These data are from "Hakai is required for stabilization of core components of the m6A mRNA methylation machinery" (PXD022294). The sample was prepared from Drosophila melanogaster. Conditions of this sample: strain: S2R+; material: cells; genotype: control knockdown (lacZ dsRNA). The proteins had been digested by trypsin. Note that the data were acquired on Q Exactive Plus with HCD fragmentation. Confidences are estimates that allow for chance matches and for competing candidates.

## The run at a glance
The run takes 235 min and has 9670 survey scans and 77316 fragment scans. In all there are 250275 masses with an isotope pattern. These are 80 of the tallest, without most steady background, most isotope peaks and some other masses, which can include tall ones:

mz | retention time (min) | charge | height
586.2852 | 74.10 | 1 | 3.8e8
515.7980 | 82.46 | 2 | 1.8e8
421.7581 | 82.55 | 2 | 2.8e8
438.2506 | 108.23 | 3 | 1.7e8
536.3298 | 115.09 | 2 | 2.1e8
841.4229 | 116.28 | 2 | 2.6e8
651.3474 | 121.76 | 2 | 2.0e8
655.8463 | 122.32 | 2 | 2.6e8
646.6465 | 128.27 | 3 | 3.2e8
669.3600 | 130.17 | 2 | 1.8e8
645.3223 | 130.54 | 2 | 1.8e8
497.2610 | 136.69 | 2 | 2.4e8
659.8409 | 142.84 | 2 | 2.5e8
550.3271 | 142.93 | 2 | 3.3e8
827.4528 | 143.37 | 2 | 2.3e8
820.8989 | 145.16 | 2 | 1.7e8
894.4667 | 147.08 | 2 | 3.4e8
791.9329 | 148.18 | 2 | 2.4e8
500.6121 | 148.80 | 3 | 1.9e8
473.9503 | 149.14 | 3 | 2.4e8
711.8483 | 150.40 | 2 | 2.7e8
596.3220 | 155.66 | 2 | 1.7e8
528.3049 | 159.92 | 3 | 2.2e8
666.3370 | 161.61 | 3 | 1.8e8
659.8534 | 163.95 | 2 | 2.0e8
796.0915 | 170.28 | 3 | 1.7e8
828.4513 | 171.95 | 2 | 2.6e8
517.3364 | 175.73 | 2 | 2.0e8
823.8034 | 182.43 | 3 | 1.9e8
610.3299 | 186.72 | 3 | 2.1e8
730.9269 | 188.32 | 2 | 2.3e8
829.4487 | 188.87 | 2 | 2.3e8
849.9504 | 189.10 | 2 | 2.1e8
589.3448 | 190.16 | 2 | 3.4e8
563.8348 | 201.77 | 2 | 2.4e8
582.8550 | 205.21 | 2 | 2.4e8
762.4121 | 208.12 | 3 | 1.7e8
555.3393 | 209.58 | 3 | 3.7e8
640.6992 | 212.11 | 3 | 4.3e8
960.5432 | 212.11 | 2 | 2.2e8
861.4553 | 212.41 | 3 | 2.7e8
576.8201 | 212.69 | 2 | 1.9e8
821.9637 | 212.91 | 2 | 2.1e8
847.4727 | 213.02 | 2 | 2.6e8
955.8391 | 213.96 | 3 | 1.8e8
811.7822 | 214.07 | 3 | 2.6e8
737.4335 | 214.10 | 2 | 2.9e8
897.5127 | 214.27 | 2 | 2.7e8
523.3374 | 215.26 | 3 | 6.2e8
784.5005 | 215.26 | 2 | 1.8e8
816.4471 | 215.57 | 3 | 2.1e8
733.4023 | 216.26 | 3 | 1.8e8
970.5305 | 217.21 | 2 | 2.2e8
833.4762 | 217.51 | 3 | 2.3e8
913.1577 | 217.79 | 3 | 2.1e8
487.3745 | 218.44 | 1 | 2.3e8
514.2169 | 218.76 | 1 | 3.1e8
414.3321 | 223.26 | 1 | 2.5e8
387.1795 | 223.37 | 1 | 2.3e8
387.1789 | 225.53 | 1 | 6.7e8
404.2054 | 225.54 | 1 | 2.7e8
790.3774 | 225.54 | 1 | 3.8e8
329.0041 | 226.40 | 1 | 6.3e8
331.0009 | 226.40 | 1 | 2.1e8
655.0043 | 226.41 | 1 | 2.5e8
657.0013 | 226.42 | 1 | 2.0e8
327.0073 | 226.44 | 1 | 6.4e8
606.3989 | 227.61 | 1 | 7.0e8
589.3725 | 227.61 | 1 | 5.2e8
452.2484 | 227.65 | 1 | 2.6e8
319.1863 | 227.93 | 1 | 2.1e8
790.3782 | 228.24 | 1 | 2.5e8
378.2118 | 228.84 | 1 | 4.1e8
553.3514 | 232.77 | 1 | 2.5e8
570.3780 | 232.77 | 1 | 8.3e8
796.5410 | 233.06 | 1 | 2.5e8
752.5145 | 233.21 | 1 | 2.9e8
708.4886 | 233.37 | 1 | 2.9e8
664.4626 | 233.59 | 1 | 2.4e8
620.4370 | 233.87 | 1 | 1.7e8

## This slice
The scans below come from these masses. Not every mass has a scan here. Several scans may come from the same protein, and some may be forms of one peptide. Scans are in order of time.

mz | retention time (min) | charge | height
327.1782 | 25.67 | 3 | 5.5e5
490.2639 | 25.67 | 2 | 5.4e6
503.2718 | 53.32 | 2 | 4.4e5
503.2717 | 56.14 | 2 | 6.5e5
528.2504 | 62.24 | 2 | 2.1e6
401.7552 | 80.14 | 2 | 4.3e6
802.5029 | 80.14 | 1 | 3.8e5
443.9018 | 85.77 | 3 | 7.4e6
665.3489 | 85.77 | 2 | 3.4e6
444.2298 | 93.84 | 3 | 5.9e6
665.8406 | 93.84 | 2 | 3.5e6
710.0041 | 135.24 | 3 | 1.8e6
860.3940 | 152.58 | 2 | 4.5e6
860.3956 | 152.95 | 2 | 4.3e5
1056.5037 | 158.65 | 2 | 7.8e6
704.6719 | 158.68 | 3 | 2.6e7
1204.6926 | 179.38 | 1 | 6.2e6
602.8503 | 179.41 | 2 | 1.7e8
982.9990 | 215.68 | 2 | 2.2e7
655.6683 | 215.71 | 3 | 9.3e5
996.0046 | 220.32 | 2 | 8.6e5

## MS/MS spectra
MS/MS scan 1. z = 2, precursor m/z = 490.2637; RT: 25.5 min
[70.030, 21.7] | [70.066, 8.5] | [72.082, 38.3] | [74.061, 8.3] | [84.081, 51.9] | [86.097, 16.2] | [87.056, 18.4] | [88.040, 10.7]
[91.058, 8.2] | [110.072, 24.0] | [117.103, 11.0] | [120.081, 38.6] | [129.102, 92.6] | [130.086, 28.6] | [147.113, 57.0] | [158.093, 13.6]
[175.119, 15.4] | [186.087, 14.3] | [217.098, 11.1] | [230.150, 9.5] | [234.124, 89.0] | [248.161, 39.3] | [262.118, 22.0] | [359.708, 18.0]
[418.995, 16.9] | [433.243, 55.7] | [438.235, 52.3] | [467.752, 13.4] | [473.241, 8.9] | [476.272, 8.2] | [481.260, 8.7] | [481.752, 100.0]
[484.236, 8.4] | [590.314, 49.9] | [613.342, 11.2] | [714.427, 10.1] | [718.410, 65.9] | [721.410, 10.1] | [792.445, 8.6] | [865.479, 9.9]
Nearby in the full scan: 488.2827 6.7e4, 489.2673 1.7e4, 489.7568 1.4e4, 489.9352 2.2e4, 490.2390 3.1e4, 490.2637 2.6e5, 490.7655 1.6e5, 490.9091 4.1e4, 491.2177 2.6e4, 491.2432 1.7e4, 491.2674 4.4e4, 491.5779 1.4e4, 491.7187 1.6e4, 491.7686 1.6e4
Fragment assignments: immonium V = 72.082, immonium T = 74.061, immonium K-17 = 84.081, a1 = 87.056, immonium F = 120.081, y1-18 = 129.102, y1-17 = 130.086, y1 = 147.113, y2-18 = 230.150, a2 = 234.124, y2 = 248.161, b2 = 262.118, y6(2+) = 359.708, y7(2+) = 433.243, y4 = 476.272, precursor-18(2+) = 481.260, precursor-17(2+) = 481.752, y5 = 590.314, y6 = 718.410, y7 = 865.479
Top candidate: NFKNEVTK (99%)

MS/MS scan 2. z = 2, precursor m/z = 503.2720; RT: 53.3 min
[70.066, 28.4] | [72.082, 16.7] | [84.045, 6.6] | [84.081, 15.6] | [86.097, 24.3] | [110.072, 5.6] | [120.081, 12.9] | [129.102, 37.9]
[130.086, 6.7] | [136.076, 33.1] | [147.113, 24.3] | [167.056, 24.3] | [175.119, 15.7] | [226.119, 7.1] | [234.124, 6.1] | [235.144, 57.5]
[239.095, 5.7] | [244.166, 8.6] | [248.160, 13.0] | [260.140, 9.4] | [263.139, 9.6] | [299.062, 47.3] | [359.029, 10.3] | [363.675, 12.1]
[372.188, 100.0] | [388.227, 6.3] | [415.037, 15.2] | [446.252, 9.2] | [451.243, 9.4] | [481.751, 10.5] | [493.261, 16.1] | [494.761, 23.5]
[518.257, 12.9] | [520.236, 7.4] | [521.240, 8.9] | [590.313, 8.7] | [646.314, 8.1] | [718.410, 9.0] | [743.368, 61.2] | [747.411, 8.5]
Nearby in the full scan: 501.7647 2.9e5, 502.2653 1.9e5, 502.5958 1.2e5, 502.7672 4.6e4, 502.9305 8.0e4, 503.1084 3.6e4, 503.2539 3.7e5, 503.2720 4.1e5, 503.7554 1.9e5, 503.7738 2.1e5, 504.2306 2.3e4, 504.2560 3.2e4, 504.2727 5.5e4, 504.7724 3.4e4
Relative to scan 1, this peptide measures about 26.02 Da heavier. The peaks in common include scan 1's y1, y2, y5 and y6.
Fragment assignments: immonium V = 72.082, immonium E-18 = 84.045, immonium K-17 = 84.081, immonium F = 120.081, y1-18 = 129.102, y1-17 = 130.086, y1 = 147.113, y2 = 248.160, a2 = 260.140, a3 = 388.227, precursor-17(2+) = 494.761, y5 = 590.313, y6 = 718.410
Top candidate: [Delta:H(2)C(2)]-NFKNEVTK (65%)

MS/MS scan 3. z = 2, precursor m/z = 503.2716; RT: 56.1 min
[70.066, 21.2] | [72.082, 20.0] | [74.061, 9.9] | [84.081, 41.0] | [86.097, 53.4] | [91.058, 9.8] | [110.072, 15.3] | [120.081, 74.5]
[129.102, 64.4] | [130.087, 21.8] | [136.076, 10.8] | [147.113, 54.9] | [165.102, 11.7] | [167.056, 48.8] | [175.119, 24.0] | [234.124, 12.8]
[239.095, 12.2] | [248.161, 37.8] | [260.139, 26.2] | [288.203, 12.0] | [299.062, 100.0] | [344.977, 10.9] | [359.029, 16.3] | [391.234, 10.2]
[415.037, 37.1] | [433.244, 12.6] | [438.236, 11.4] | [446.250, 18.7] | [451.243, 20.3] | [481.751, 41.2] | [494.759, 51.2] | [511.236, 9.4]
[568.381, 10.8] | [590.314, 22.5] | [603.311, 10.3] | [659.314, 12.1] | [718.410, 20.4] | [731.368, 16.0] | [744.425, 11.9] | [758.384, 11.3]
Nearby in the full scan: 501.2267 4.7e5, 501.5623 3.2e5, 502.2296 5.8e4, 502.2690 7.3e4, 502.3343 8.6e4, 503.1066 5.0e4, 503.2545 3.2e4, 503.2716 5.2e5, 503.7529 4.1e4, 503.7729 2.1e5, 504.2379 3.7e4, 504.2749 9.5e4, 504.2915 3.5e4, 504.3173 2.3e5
Relative to scan 1, the neutral mass is about 26.02 Da heavier. Recurring here: that scan's y1, y2, y5, y6 and y7(2+).
Fragment assignments: immonium V = 72.082, immonium T = 74.061, immonium K-17 = 84.081, immonium F = 120.081, y1-18 = 129.102, y1-17 = 130.087, y1 = 147.113, y2 = 248.161, a2 = 260.139, y7(2+) = 433.244, precursor-17(2+) = 494.759, y5 = 590.314, b5 = 659.314, y6 = 718.410, b6 = 758.384
Top candidate: [Delta:H(2)C(2)]-NFKNEVTK (85%)

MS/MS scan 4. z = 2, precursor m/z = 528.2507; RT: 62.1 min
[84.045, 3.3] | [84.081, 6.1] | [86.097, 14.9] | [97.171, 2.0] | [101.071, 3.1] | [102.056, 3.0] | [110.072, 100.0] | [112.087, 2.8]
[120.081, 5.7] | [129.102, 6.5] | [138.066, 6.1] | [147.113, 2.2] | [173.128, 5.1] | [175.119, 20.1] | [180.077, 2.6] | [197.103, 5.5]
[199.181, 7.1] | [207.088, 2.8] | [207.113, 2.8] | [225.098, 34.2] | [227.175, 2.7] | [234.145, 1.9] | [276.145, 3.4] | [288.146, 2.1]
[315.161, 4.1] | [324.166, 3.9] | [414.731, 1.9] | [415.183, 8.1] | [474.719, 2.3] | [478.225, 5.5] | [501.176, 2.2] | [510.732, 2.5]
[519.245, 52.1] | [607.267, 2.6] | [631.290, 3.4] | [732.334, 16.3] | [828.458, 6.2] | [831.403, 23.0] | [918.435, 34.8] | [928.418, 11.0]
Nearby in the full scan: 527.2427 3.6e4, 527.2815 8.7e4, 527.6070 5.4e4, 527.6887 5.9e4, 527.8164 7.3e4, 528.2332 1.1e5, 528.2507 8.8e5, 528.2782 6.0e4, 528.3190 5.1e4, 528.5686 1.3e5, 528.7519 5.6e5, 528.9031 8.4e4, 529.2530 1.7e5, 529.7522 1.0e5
Fragment assignments: immonium L/I = 86.097, immonium H = 110.072, immonium R-17 = 112.087, y1 = 175.119, a2 = 197.103, b2-18 = 207.088, b2 = 225.098, b3 = 324.166, y3-17 = 501.176, precursor-18(2+) = 519.245, y4 = 631.290, y5 = 732.334, y6 = 831.403, y7 = 918.435
Top candidate: HSVTIC[Nethylmaleimide]DR (99%)

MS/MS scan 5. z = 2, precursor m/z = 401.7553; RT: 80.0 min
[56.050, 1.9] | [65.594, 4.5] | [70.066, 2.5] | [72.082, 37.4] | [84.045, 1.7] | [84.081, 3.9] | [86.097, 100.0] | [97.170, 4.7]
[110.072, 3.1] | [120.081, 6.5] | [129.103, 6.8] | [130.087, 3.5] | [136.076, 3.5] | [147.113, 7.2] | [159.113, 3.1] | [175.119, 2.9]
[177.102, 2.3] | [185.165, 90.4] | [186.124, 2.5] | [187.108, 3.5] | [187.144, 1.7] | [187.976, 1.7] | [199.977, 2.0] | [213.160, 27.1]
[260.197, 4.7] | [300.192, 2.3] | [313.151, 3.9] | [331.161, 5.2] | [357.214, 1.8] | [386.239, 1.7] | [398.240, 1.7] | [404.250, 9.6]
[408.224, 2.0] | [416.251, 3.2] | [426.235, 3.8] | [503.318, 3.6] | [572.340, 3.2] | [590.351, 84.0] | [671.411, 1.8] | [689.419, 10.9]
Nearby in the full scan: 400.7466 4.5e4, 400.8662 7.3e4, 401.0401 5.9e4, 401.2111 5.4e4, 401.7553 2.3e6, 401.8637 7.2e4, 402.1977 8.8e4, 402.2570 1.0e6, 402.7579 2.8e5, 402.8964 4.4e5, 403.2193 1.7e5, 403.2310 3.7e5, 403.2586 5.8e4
Fragment assignments: immonium V = 72.082, immonium K-17 = 84.081, immonium L/I = 86.097, y1-18 = 129.103, y1-17 = 130.087, y1 = 147.113, internal VS-28 = 159.113, a2 = 185.165, internal VS = 187.108, b2 = 213.160, y2 = 260.197, b3 = 300.192, internal SVGS = 331.161, internal VGSI = 357.214, y4-18 = 386.239, y4 = 404.250, y5 = 503.318, y6-18 = 572.340, y6 = 590.351, y7-18 = 671.411, y7 = 689.419
Top candidate: LVSVGSIK (99%)

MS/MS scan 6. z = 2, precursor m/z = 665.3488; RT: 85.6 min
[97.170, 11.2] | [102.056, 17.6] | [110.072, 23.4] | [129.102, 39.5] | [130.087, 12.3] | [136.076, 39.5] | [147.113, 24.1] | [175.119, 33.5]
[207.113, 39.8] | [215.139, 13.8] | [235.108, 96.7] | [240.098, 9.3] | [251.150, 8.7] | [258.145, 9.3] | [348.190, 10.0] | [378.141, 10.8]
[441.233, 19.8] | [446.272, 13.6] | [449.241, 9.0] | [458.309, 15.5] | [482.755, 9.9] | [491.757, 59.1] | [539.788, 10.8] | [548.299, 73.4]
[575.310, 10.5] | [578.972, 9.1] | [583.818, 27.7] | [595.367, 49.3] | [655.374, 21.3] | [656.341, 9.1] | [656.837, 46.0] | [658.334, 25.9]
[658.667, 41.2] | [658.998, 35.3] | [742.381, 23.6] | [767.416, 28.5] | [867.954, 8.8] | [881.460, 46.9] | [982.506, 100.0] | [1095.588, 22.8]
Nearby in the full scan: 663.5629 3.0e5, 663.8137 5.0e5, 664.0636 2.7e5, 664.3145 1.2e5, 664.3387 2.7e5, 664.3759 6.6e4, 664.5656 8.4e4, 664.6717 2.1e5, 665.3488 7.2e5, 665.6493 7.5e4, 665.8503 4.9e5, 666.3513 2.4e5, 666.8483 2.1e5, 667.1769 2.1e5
Fragment assignments: immonium H = 110.072, immonium Y = 136.076, y1 = 175.119, a2 = 207.113, internal IT = 215.139, b2 = 235.108, b3 = 348.190, y8(2+) = 441.233, b4 = 449.241, y4 = 458.309, y9-18(2+) = 482.755, y9(2+) = 491.757, y10-17(2+) = 539.788, y10(2+) = 548.299, y11-17(2+) = 575.310, y11(2+) = 583.818, y5 = 595.367, precursor-18(2+) = 656.341, precursor-17(2+) = 656.837, y7 = 767.416, y8 = 881.460, y9 = 982.506, y10 = 1095.588
Top candidate: YAITNGDHGIIR (99%)

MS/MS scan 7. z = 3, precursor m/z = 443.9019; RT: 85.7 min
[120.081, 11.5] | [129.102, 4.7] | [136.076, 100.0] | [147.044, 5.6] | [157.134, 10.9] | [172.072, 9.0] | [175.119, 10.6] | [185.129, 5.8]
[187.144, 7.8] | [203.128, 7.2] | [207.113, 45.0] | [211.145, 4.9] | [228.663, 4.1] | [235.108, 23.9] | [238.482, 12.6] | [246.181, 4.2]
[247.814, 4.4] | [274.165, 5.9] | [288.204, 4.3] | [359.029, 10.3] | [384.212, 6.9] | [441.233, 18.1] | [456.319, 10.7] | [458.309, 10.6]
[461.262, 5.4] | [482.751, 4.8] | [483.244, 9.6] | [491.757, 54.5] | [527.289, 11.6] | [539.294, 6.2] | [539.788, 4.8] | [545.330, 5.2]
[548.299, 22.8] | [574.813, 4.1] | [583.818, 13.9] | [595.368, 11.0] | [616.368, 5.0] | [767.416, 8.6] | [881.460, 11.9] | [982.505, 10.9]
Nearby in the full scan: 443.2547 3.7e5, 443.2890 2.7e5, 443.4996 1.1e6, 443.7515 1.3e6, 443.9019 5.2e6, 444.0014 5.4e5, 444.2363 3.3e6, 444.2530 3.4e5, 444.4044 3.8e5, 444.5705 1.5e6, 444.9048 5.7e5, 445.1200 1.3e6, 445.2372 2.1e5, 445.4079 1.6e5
Same neutral mass as scan 6, at another charge and at about the same time. Recurring here: that scan's y5, y7, y8, y8(2+), y9, y9(2+), y10(2+) and y11(2+).
Fragment assignments: immonium Y = 136.076, internal AI-28 = 157.134, internal NG = 172.072, y1 = 175.119, internal AI = 185.129, a2 = 207.113, b2 = 235.108, y2 = 288.204, y7(2+) = 384.212, y8(2+) = 441.233, y4 = 458.309, y9-18(2+) = 482.751, y9-17(2+) = 483.244, y9(2+) = 491.757, y10-18(2+) = 539.294, y10-17(2+) = 539.788, y10(2+) = 548.299, y11-18(2+) = 574.813, y11(2+) = 583.818, y5 = 595.368, y7 = 767.416, y8 = 881.460, y9 = 982.505
Top candidate: YAITNGDHGIIR (99%)

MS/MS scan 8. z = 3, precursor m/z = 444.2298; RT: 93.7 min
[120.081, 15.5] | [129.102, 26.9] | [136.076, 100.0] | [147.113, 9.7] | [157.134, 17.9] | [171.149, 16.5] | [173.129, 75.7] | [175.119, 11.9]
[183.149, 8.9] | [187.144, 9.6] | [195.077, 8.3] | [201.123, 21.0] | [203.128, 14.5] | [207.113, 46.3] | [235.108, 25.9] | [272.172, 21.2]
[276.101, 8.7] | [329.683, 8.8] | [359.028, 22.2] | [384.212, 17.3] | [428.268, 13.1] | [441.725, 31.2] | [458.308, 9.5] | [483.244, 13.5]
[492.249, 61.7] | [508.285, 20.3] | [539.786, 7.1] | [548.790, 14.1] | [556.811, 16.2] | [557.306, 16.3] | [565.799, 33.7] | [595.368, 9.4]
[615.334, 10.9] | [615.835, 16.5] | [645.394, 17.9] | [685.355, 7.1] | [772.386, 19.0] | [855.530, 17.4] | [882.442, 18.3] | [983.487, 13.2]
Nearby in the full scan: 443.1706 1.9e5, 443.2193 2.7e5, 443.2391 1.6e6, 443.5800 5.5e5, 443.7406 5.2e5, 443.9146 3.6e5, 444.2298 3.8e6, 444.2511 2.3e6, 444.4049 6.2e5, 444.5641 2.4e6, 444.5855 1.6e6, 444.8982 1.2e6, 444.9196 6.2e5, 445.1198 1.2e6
Relative to scan 7, the neutral mass is about 0.98 Da heavier. The peaks in common include scan 7's b2, y1, y4, y5 and y7(2+). Moved by the same mass, divided by the ion's charge: scan 7's y8 to 882.442, y8(2+) to 441.725, y9 to 983.487, y9(2+) to 492.249, y10(2+) to 548.790.
Fragment assignments: immonium Y = 136.076, y1 = 175.119, a2 = 207.113, b2 = 235.108, y7(2+) = 384.212, y8(2+) = 441.725, y4 = 458.308, y9-18(2+) = 483.244, y9(2+) = 492.249, y10-18(2+) = 539.786, y10(2+) = 548.790, y5 = 595.368, y8 = 882.442, y9 = 983.487
Top candidate: YAITN[Deamidated]GDHGIIR (99%)

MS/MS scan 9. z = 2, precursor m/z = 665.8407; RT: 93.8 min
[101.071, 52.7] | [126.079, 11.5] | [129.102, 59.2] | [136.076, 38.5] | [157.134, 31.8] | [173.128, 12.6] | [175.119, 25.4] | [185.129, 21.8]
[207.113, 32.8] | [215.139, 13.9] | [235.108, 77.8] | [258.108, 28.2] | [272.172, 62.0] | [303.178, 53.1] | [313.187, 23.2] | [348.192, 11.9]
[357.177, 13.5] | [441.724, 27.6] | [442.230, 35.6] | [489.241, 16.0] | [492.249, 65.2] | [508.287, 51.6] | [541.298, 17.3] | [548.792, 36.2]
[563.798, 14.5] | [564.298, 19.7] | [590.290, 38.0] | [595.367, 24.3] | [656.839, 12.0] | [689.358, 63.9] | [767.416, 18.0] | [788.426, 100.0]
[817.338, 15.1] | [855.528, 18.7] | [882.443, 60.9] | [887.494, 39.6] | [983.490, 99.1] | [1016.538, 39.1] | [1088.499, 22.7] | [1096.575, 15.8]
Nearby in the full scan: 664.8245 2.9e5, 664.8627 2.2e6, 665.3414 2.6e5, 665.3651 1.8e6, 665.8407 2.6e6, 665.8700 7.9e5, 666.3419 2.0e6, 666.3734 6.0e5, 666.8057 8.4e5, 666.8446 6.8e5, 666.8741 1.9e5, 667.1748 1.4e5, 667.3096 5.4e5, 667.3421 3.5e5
The same neutral mass as scan 8, at another charge and at about the same time. The peaks in common include that scan's b2, y1, y5, y8, y8(2+), y9, y9(2+) and y10(2+).
Fragment assignments: immonium Y = 136.076, y1 = 175.119, a2 = 207.113, b2 = 235.108, b3 = 348.192, y8(2+) = 441.724, y9(2+) = 492.249, y10(2+) = 548.792, y5 = 595.367, precursor-18(2+) = 656.839, y7 = 767.416, y8 = 882.443, y9 = 983.490, y10 = 1096.575
Top candidate: YAITN[Deamidated]GDHGIIR (99%)

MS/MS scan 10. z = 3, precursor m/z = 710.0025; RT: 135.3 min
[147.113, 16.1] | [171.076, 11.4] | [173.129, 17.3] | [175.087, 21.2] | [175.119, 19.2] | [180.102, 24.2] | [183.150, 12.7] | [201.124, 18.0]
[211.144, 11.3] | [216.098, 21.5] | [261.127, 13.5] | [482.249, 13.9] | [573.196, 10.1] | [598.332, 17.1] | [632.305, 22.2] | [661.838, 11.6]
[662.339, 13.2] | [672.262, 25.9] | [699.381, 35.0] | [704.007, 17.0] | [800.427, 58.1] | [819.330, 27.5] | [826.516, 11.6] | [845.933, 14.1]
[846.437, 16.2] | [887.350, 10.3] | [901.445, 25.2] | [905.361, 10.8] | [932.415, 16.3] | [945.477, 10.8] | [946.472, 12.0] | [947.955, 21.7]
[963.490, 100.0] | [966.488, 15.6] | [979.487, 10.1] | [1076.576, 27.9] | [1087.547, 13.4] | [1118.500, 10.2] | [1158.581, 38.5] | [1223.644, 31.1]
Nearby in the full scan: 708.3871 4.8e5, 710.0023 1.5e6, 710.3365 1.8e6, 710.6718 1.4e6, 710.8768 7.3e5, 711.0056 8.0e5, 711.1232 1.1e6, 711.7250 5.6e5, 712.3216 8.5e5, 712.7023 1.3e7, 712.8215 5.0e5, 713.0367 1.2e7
Fragment assignments: y1 = 147.113, b3 = 216.098, y8(2+) = 482.249, y5 = 598.332, y6 = 699.381, precursor-18(3+) = 704.007, y7 = 800.427, b9-18 = 887.350, b9 = 905.361, y8-18 = 945.477, y8-17 = 946.472, y16-18(2+) = 947.955, y8 = 963.490, y9 = 1076.576, y10 = 1223.644
Top candidate: SGAW[Oxidation]DESGVFIYTTSNHIK (35%)

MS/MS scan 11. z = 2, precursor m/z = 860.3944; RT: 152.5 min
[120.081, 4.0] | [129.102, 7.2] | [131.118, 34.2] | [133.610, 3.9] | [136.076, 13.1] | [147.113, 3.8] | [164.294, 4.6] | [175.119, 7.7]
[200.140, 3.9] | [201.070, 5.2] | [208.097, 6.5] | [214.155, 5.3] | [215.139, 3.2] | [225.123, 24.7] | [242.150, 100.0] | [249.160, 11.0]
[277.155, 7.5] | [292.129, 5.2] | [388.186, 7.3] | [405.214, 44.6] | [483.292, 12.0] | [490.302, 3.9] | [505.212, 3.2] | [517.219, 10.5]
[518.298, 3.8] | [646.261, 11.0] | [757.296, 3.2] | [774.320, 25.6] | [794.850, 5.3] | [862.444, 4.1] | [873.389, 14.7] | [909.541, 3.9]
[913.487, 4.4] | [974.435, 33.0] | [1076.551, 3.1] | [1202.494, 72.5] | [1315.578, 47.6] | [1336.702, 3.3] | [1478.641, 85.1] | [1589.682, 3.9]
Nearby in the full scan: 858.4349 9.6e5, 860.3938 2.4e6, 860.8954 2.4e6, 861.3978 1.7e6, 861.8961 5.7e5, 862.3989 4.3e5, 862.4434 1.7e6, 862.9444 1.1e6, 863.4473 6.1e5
Fragment assignments: immonium Y = 136.076, y1 = 175.119, a2 = 214.155, b2-17 = 225.123, b2 = 242.150, internal YL-28 = 249.160, internal YL = 277.155, internal QY = 292.129, b3-17 = 388.186, b3 = 405.214, a4 = 490.302, internal YLC[Nethylmaleimide] = 505.212, y3 = 517.219, b4 = 518.298, y4 = 646.261, y5-17 = 757.296, y5 = 774.320, y11-18(2+) = 794.850, y6 = 873.389, y7 = 974.435, y8 = 1202.494, y9 = 1315.578, y10 = 1478.641, y11-17 = 1589.682
Top candidate: LQYLC[Nethylmaleimide]TVQENC[Nethylmaleimide]R (99%)

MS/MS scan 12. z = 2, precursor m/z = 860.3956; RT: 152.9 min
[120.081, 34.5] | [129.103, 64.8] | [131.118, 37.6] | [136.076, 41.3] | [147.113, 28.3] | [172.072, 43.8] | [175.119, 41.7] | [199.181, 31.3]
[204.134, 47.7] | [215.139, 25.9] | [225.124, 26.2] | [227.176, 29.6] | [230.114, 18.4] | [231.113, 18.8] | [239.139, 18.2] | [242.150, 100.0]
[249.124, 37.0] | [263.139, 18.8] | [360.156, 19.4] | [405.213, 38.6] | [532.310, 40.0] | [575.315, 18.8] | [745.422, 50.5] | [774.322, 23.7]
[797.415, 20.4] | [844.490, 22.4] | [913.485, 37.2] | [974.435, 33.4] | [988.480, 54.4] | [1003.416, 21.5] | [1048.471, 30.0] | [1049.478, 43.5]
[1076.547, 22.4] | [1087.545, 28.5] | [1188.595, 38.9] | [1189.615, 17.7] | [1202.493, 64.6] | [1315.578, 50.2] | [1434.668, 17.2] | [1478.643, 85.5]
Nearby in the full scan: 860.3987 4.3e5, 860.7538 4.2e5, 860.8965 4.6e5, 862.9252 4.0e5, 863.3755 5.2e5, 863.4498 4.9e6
Same precursor as scan 11 and at about the same time. Shared peaks include scan 11's b2, b3, y1, y5, y7, y8, y9 and y10.
Fragment assignments: immonium Y = 136.076, y1 = 175.119, b2-17 = 225.124, b2 = 242.150, b3 = 405.213, y5 = 774.322, y7 = 974.435, y8 = 1202.493, y9 = 1315.578, y10 = 1478.643
Top candidate: LQYLC[Nethylmaleimide]TVQENC[Nethylmaleimide]R (99%)

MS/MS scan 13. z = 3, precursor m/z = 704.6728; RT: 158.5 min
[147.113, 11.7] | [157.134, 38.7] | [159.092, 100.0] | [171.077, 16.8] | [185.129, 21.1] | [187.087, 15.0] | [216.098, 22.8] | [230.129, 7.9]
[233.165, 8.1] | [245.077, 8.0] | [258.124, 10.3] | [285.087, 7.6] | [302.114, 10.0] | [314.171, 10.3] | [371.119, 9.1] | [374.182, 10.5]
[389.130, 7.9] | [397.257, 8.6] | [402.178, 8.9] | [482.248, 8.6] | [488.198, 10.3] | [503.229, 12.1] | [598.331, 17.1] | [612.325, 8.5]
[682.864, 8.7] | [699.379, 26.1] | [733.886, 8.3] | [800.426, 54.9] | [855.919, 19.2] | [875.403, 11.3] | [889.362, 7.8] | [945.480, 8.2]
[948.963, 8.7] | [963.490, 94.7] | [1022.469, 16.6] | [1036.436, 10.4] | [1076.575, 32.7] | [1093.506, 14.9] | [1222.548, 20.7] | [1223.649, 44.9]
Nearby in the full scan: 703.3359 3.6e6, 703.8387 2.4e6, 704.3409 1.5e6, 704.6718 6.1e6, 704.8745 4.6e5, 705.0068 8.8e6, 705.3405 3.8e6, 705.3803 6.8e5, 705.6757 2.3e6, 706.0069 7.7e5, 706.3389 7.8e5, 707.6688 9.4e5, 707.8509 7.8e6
Fragment assignments: y1 = 147.113, immonium W = 159.092, b3 = 216.098, internal AW-28 = 230.129, internal DE = 245.077, internal AW = 258.124, internal WD = 302.114, a4 = 374.182, internal DESG = 389.130, y3 = 397.257, b4 = 402.178, y8(2+) = 482.248, y5 = 598.331, y10(2+) = 612.325, y6 = 699.379, y13(2+) = 733.886, y7 = 800.426, y15(2+) = 855.919, b9 = 889.362, y8-18 = 945.480, y16(2+) = 948.963, y8 = 963.490, b10 = 1036.436, y9 = 1076.575, y10 = 1223.649
Top candidate: SGAWDESGVFIYTTSNHIK (99%)

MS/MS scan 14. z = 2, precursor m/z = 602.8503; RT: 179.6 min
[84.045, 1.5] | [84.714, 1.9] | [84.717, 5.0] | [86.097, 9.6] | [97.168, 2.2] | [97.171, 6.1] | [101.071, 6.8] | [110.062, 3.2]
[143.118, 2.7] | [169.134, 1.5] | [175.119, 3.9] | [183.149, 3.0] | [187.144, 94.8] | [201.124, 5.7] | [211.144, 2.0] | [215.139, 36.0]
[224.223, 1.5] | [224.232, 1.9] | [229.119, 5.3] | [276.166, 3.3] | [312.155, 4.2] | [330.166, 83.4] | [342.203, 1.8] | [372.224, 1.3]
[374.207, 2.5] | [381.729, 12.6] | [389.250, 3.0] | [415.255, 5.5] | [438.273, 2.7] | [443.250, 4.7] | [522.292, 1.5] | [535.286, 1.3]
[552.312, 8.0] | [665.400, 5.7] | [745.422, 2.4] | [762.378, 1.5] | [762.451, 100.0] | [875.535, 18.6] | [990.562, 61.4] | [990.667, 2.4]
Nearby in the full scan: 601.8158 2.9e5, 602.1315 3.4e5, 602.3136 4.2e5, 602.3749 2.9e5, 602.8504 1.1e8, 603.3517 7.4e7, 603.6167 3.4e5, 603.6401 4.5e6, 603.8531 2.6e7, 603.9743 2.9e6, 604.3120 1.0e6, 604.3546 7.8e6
Fragment assignments: immonium L/I = 86.097, y1 = 175.119, internal LP-28 = 183.149, a2 = 187.144, internal LD-28 = 201.124, internal LP = 211.144, b2 = 215.139, internal LD = 229.119, y2 = 276.166, b3-18 = 312.155, b3 = 330.166, internal LDL = 342.203, y3-17 = 372.224, internal PIY = 374.207, y6(2+) = 381.729, y3 = 389.250, a4 = 415.255, y7(2+) = 438.273, b4 = 443.250, b5-18 = 522.292, y4-17 = 535.286, y4 = 552.312, y5 = 665.400, y6-17 = 745.422, y6 = 762.451, y7 = 875.535, y8 = 990.562
Top candidate: TLDLPIYLTR (99%)

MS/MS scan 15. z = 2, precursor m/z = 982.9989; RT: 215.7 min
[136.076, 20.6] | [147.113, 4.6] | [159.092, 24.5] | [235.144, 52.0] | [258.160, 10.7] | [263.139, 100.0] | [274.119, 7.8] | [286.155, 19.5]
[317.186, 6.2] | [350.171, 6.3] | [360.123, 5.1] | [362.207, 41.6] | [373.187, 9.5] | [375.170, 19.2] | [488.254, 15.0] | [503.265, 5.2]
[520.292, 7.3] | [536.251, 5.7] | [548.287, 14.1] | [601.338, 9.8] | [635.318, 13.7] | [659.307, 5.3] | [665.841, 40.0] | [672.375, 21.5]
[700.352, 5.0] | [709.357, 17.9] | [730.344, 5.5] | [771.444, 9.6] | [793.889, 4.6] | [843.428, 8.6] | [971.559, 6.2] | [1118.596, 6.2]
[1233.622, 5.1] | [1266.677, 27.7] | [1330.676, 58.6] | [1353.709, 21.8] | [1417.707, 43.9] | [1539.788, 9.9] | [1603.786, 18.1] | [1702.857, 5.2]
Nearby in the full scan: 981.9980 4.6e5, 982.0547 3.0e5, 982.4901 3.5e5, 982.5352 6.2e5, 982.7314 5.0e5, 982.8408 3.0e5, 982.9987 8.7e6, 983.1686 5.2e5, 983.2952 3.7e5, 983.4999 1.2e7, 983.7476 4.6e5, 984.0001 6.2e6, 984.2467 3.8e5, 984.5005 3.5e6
Fragment assignments: immonium Y = 136.076, y1 = 147.113, immonium W = 159.092, a2 = 235.144, internal VW-28 = 258.160, b2 = 263.139, internal WS = 274.119, internal VW = 286.155, internal PDM[Oxidation] = 360.123, b3 = 362.207, internal VWS = 373.187, y2 = 375.170, y3 = 488.254, a4 = 520.292, b4 = 548.287, y4 = 601.338, b5 = 635.318, internal PDM[Oxidation]SLV = 659.307, y11(2+) = 665.841, y5 = 672.375, y12-18(2+) = 700.352, y12(2+) = 709.357, y6 = 771.444, y13-17(2+) = 793.889, y8 = 971.559, y9 = 1118.596, y10 = 1233.622, y11-64 = 1266.677, y11 = 1330.676, y12-64 = 1353.709, y12 = 1417.707, y13-64 = 1539.788, y13 = 1603.786, y14 = 1702.857
Top candidate: YVVWSPDM[Oxidation]SLVALLC[Nethylmaleimide]K (99%)

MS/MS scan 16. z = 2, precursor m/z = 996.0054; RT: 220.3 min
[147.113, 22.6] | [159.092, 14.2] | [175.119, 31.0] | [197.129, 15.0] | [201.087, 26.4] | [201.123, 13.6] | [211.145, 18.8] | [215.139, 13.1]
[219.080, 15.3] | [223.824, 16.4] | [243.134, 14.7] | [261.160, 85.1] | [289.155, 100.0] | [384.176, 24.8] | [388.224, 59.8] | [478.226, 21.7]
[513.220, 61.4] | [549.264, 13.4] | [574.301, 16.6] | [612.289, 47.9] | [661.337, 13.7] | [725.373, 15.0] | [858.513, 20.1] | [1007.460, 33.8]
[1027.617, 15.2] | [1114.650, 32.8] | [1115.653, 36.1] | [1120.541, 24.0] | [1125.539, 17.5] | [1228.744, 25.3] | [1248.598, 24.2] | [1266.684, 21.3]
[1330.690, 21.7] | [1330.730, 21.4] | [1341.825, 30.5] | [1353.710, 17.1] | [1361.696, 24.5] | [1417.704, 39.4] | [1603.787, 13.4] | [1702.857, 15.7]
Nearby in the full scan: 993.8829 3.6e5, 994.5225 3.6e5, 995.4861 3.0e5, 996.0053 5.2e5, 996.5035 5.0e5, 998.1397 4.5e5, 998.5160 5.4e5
Fragment assignments: y1 = 147.113, immonium W = 159.092, a2 = 261.160, b2 = 289.155, b3 = 388.224, b4 = 574.301, b5 = 661.337, y11-64 = 1266.684, y12-64 = 1353.710, y12 = 1417.704, y13 = 1603.787, y14 = 1702.857
Top candidate: [Delta:H(2)C(2)]-YVVWSPDM[Oxidation]SLVALLC[Nethylmaleimide]K (35%)

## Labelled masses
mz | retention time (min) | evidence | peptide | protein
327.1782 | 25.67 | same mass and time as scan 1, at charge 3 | NFKNEVTK | alphaCOP
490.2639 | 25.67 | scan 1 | NFKNEVTK | alphaCOP
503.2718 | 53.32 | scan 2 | [Delta:H(2)C(2)]-NFKNEVTK (uncertain) | alphaCOP, if the peptide is right
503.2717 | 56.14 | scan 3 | [Delta:H(2)C(2)]-NFKNEVTK | alphaCOP
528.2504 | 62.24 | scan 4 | HSVTIC[Nethylmaleimide]DR | alphaCOP
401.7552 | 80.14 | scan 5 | LVSVGSIK | alphaCOP
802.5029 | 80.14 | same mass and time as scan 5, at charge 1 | LVSVGSIK | alphaCOP
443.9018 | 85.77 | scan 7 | YAITNGDHGIIR | alphaCOP
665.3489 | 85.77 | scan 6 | YAITNGDHGIIR | alphaCOP
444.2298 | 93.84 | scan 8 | YAITN[Deamidated]GDHGIIR | alphaCOP
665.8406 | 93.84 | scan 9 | YAITN[Deamidated]GDHGIIR | alphaCOP
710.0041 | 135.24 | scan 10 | SGAW[Oxidation]DESGVFIYTTSNHIK (only a guess) | alphaCOP, if the peptide is right
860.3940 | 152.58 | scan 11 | LQYLC[Nethylmaleimide]TVQENC[Nethylmaleimide]R | alphaCOP
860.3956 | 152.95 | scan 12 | LQYLC[Nethylmaleimide]TVQENC[Nethylmaleimide]R | alphaCOP
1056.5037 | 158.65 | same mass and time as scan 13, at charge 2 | SGAWDESGVFIYTTSNHIK | alphaCOP
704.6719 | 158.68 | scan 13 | SGAWDESGVFIYTTSNHIK | alphaCOP
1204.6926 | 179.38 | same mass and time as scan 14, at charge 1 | TLDLPIYLTR | alphaCOP
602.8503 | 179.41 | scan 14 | TLDLPIYLTR | alphaCOP
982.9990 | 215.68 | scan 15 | YVVWSPDM[Oxidation]SLVALLC[Nethylmaleimide]K | alphaCOP
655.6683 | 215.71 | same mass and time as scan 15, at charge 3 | YVVWSPDM[Oxidation]SLVALLC[Nethylmaleimide]K | alphaCOP
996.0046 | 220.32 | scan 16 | [Delta:H(2)C(2)]-YVVWSPDM[Oxidation]SLVALLC[Nethylmaleimide]K (only a guess) | alphaCOP, if the peptide is right

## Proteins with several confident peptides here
- Scans 1, 3, 4, 5, 6, 7, 8, 9, 11, 12, 13, 14 and 15: 8 peptides of Coatomer subunit alpha (alphaCOP, Q9W0B8). These scans cover residues 439-446, 479-486, 492-515, 517-528 and 531-571 of its 1234 residues. Scans 2, 10 and 16 may belong here too.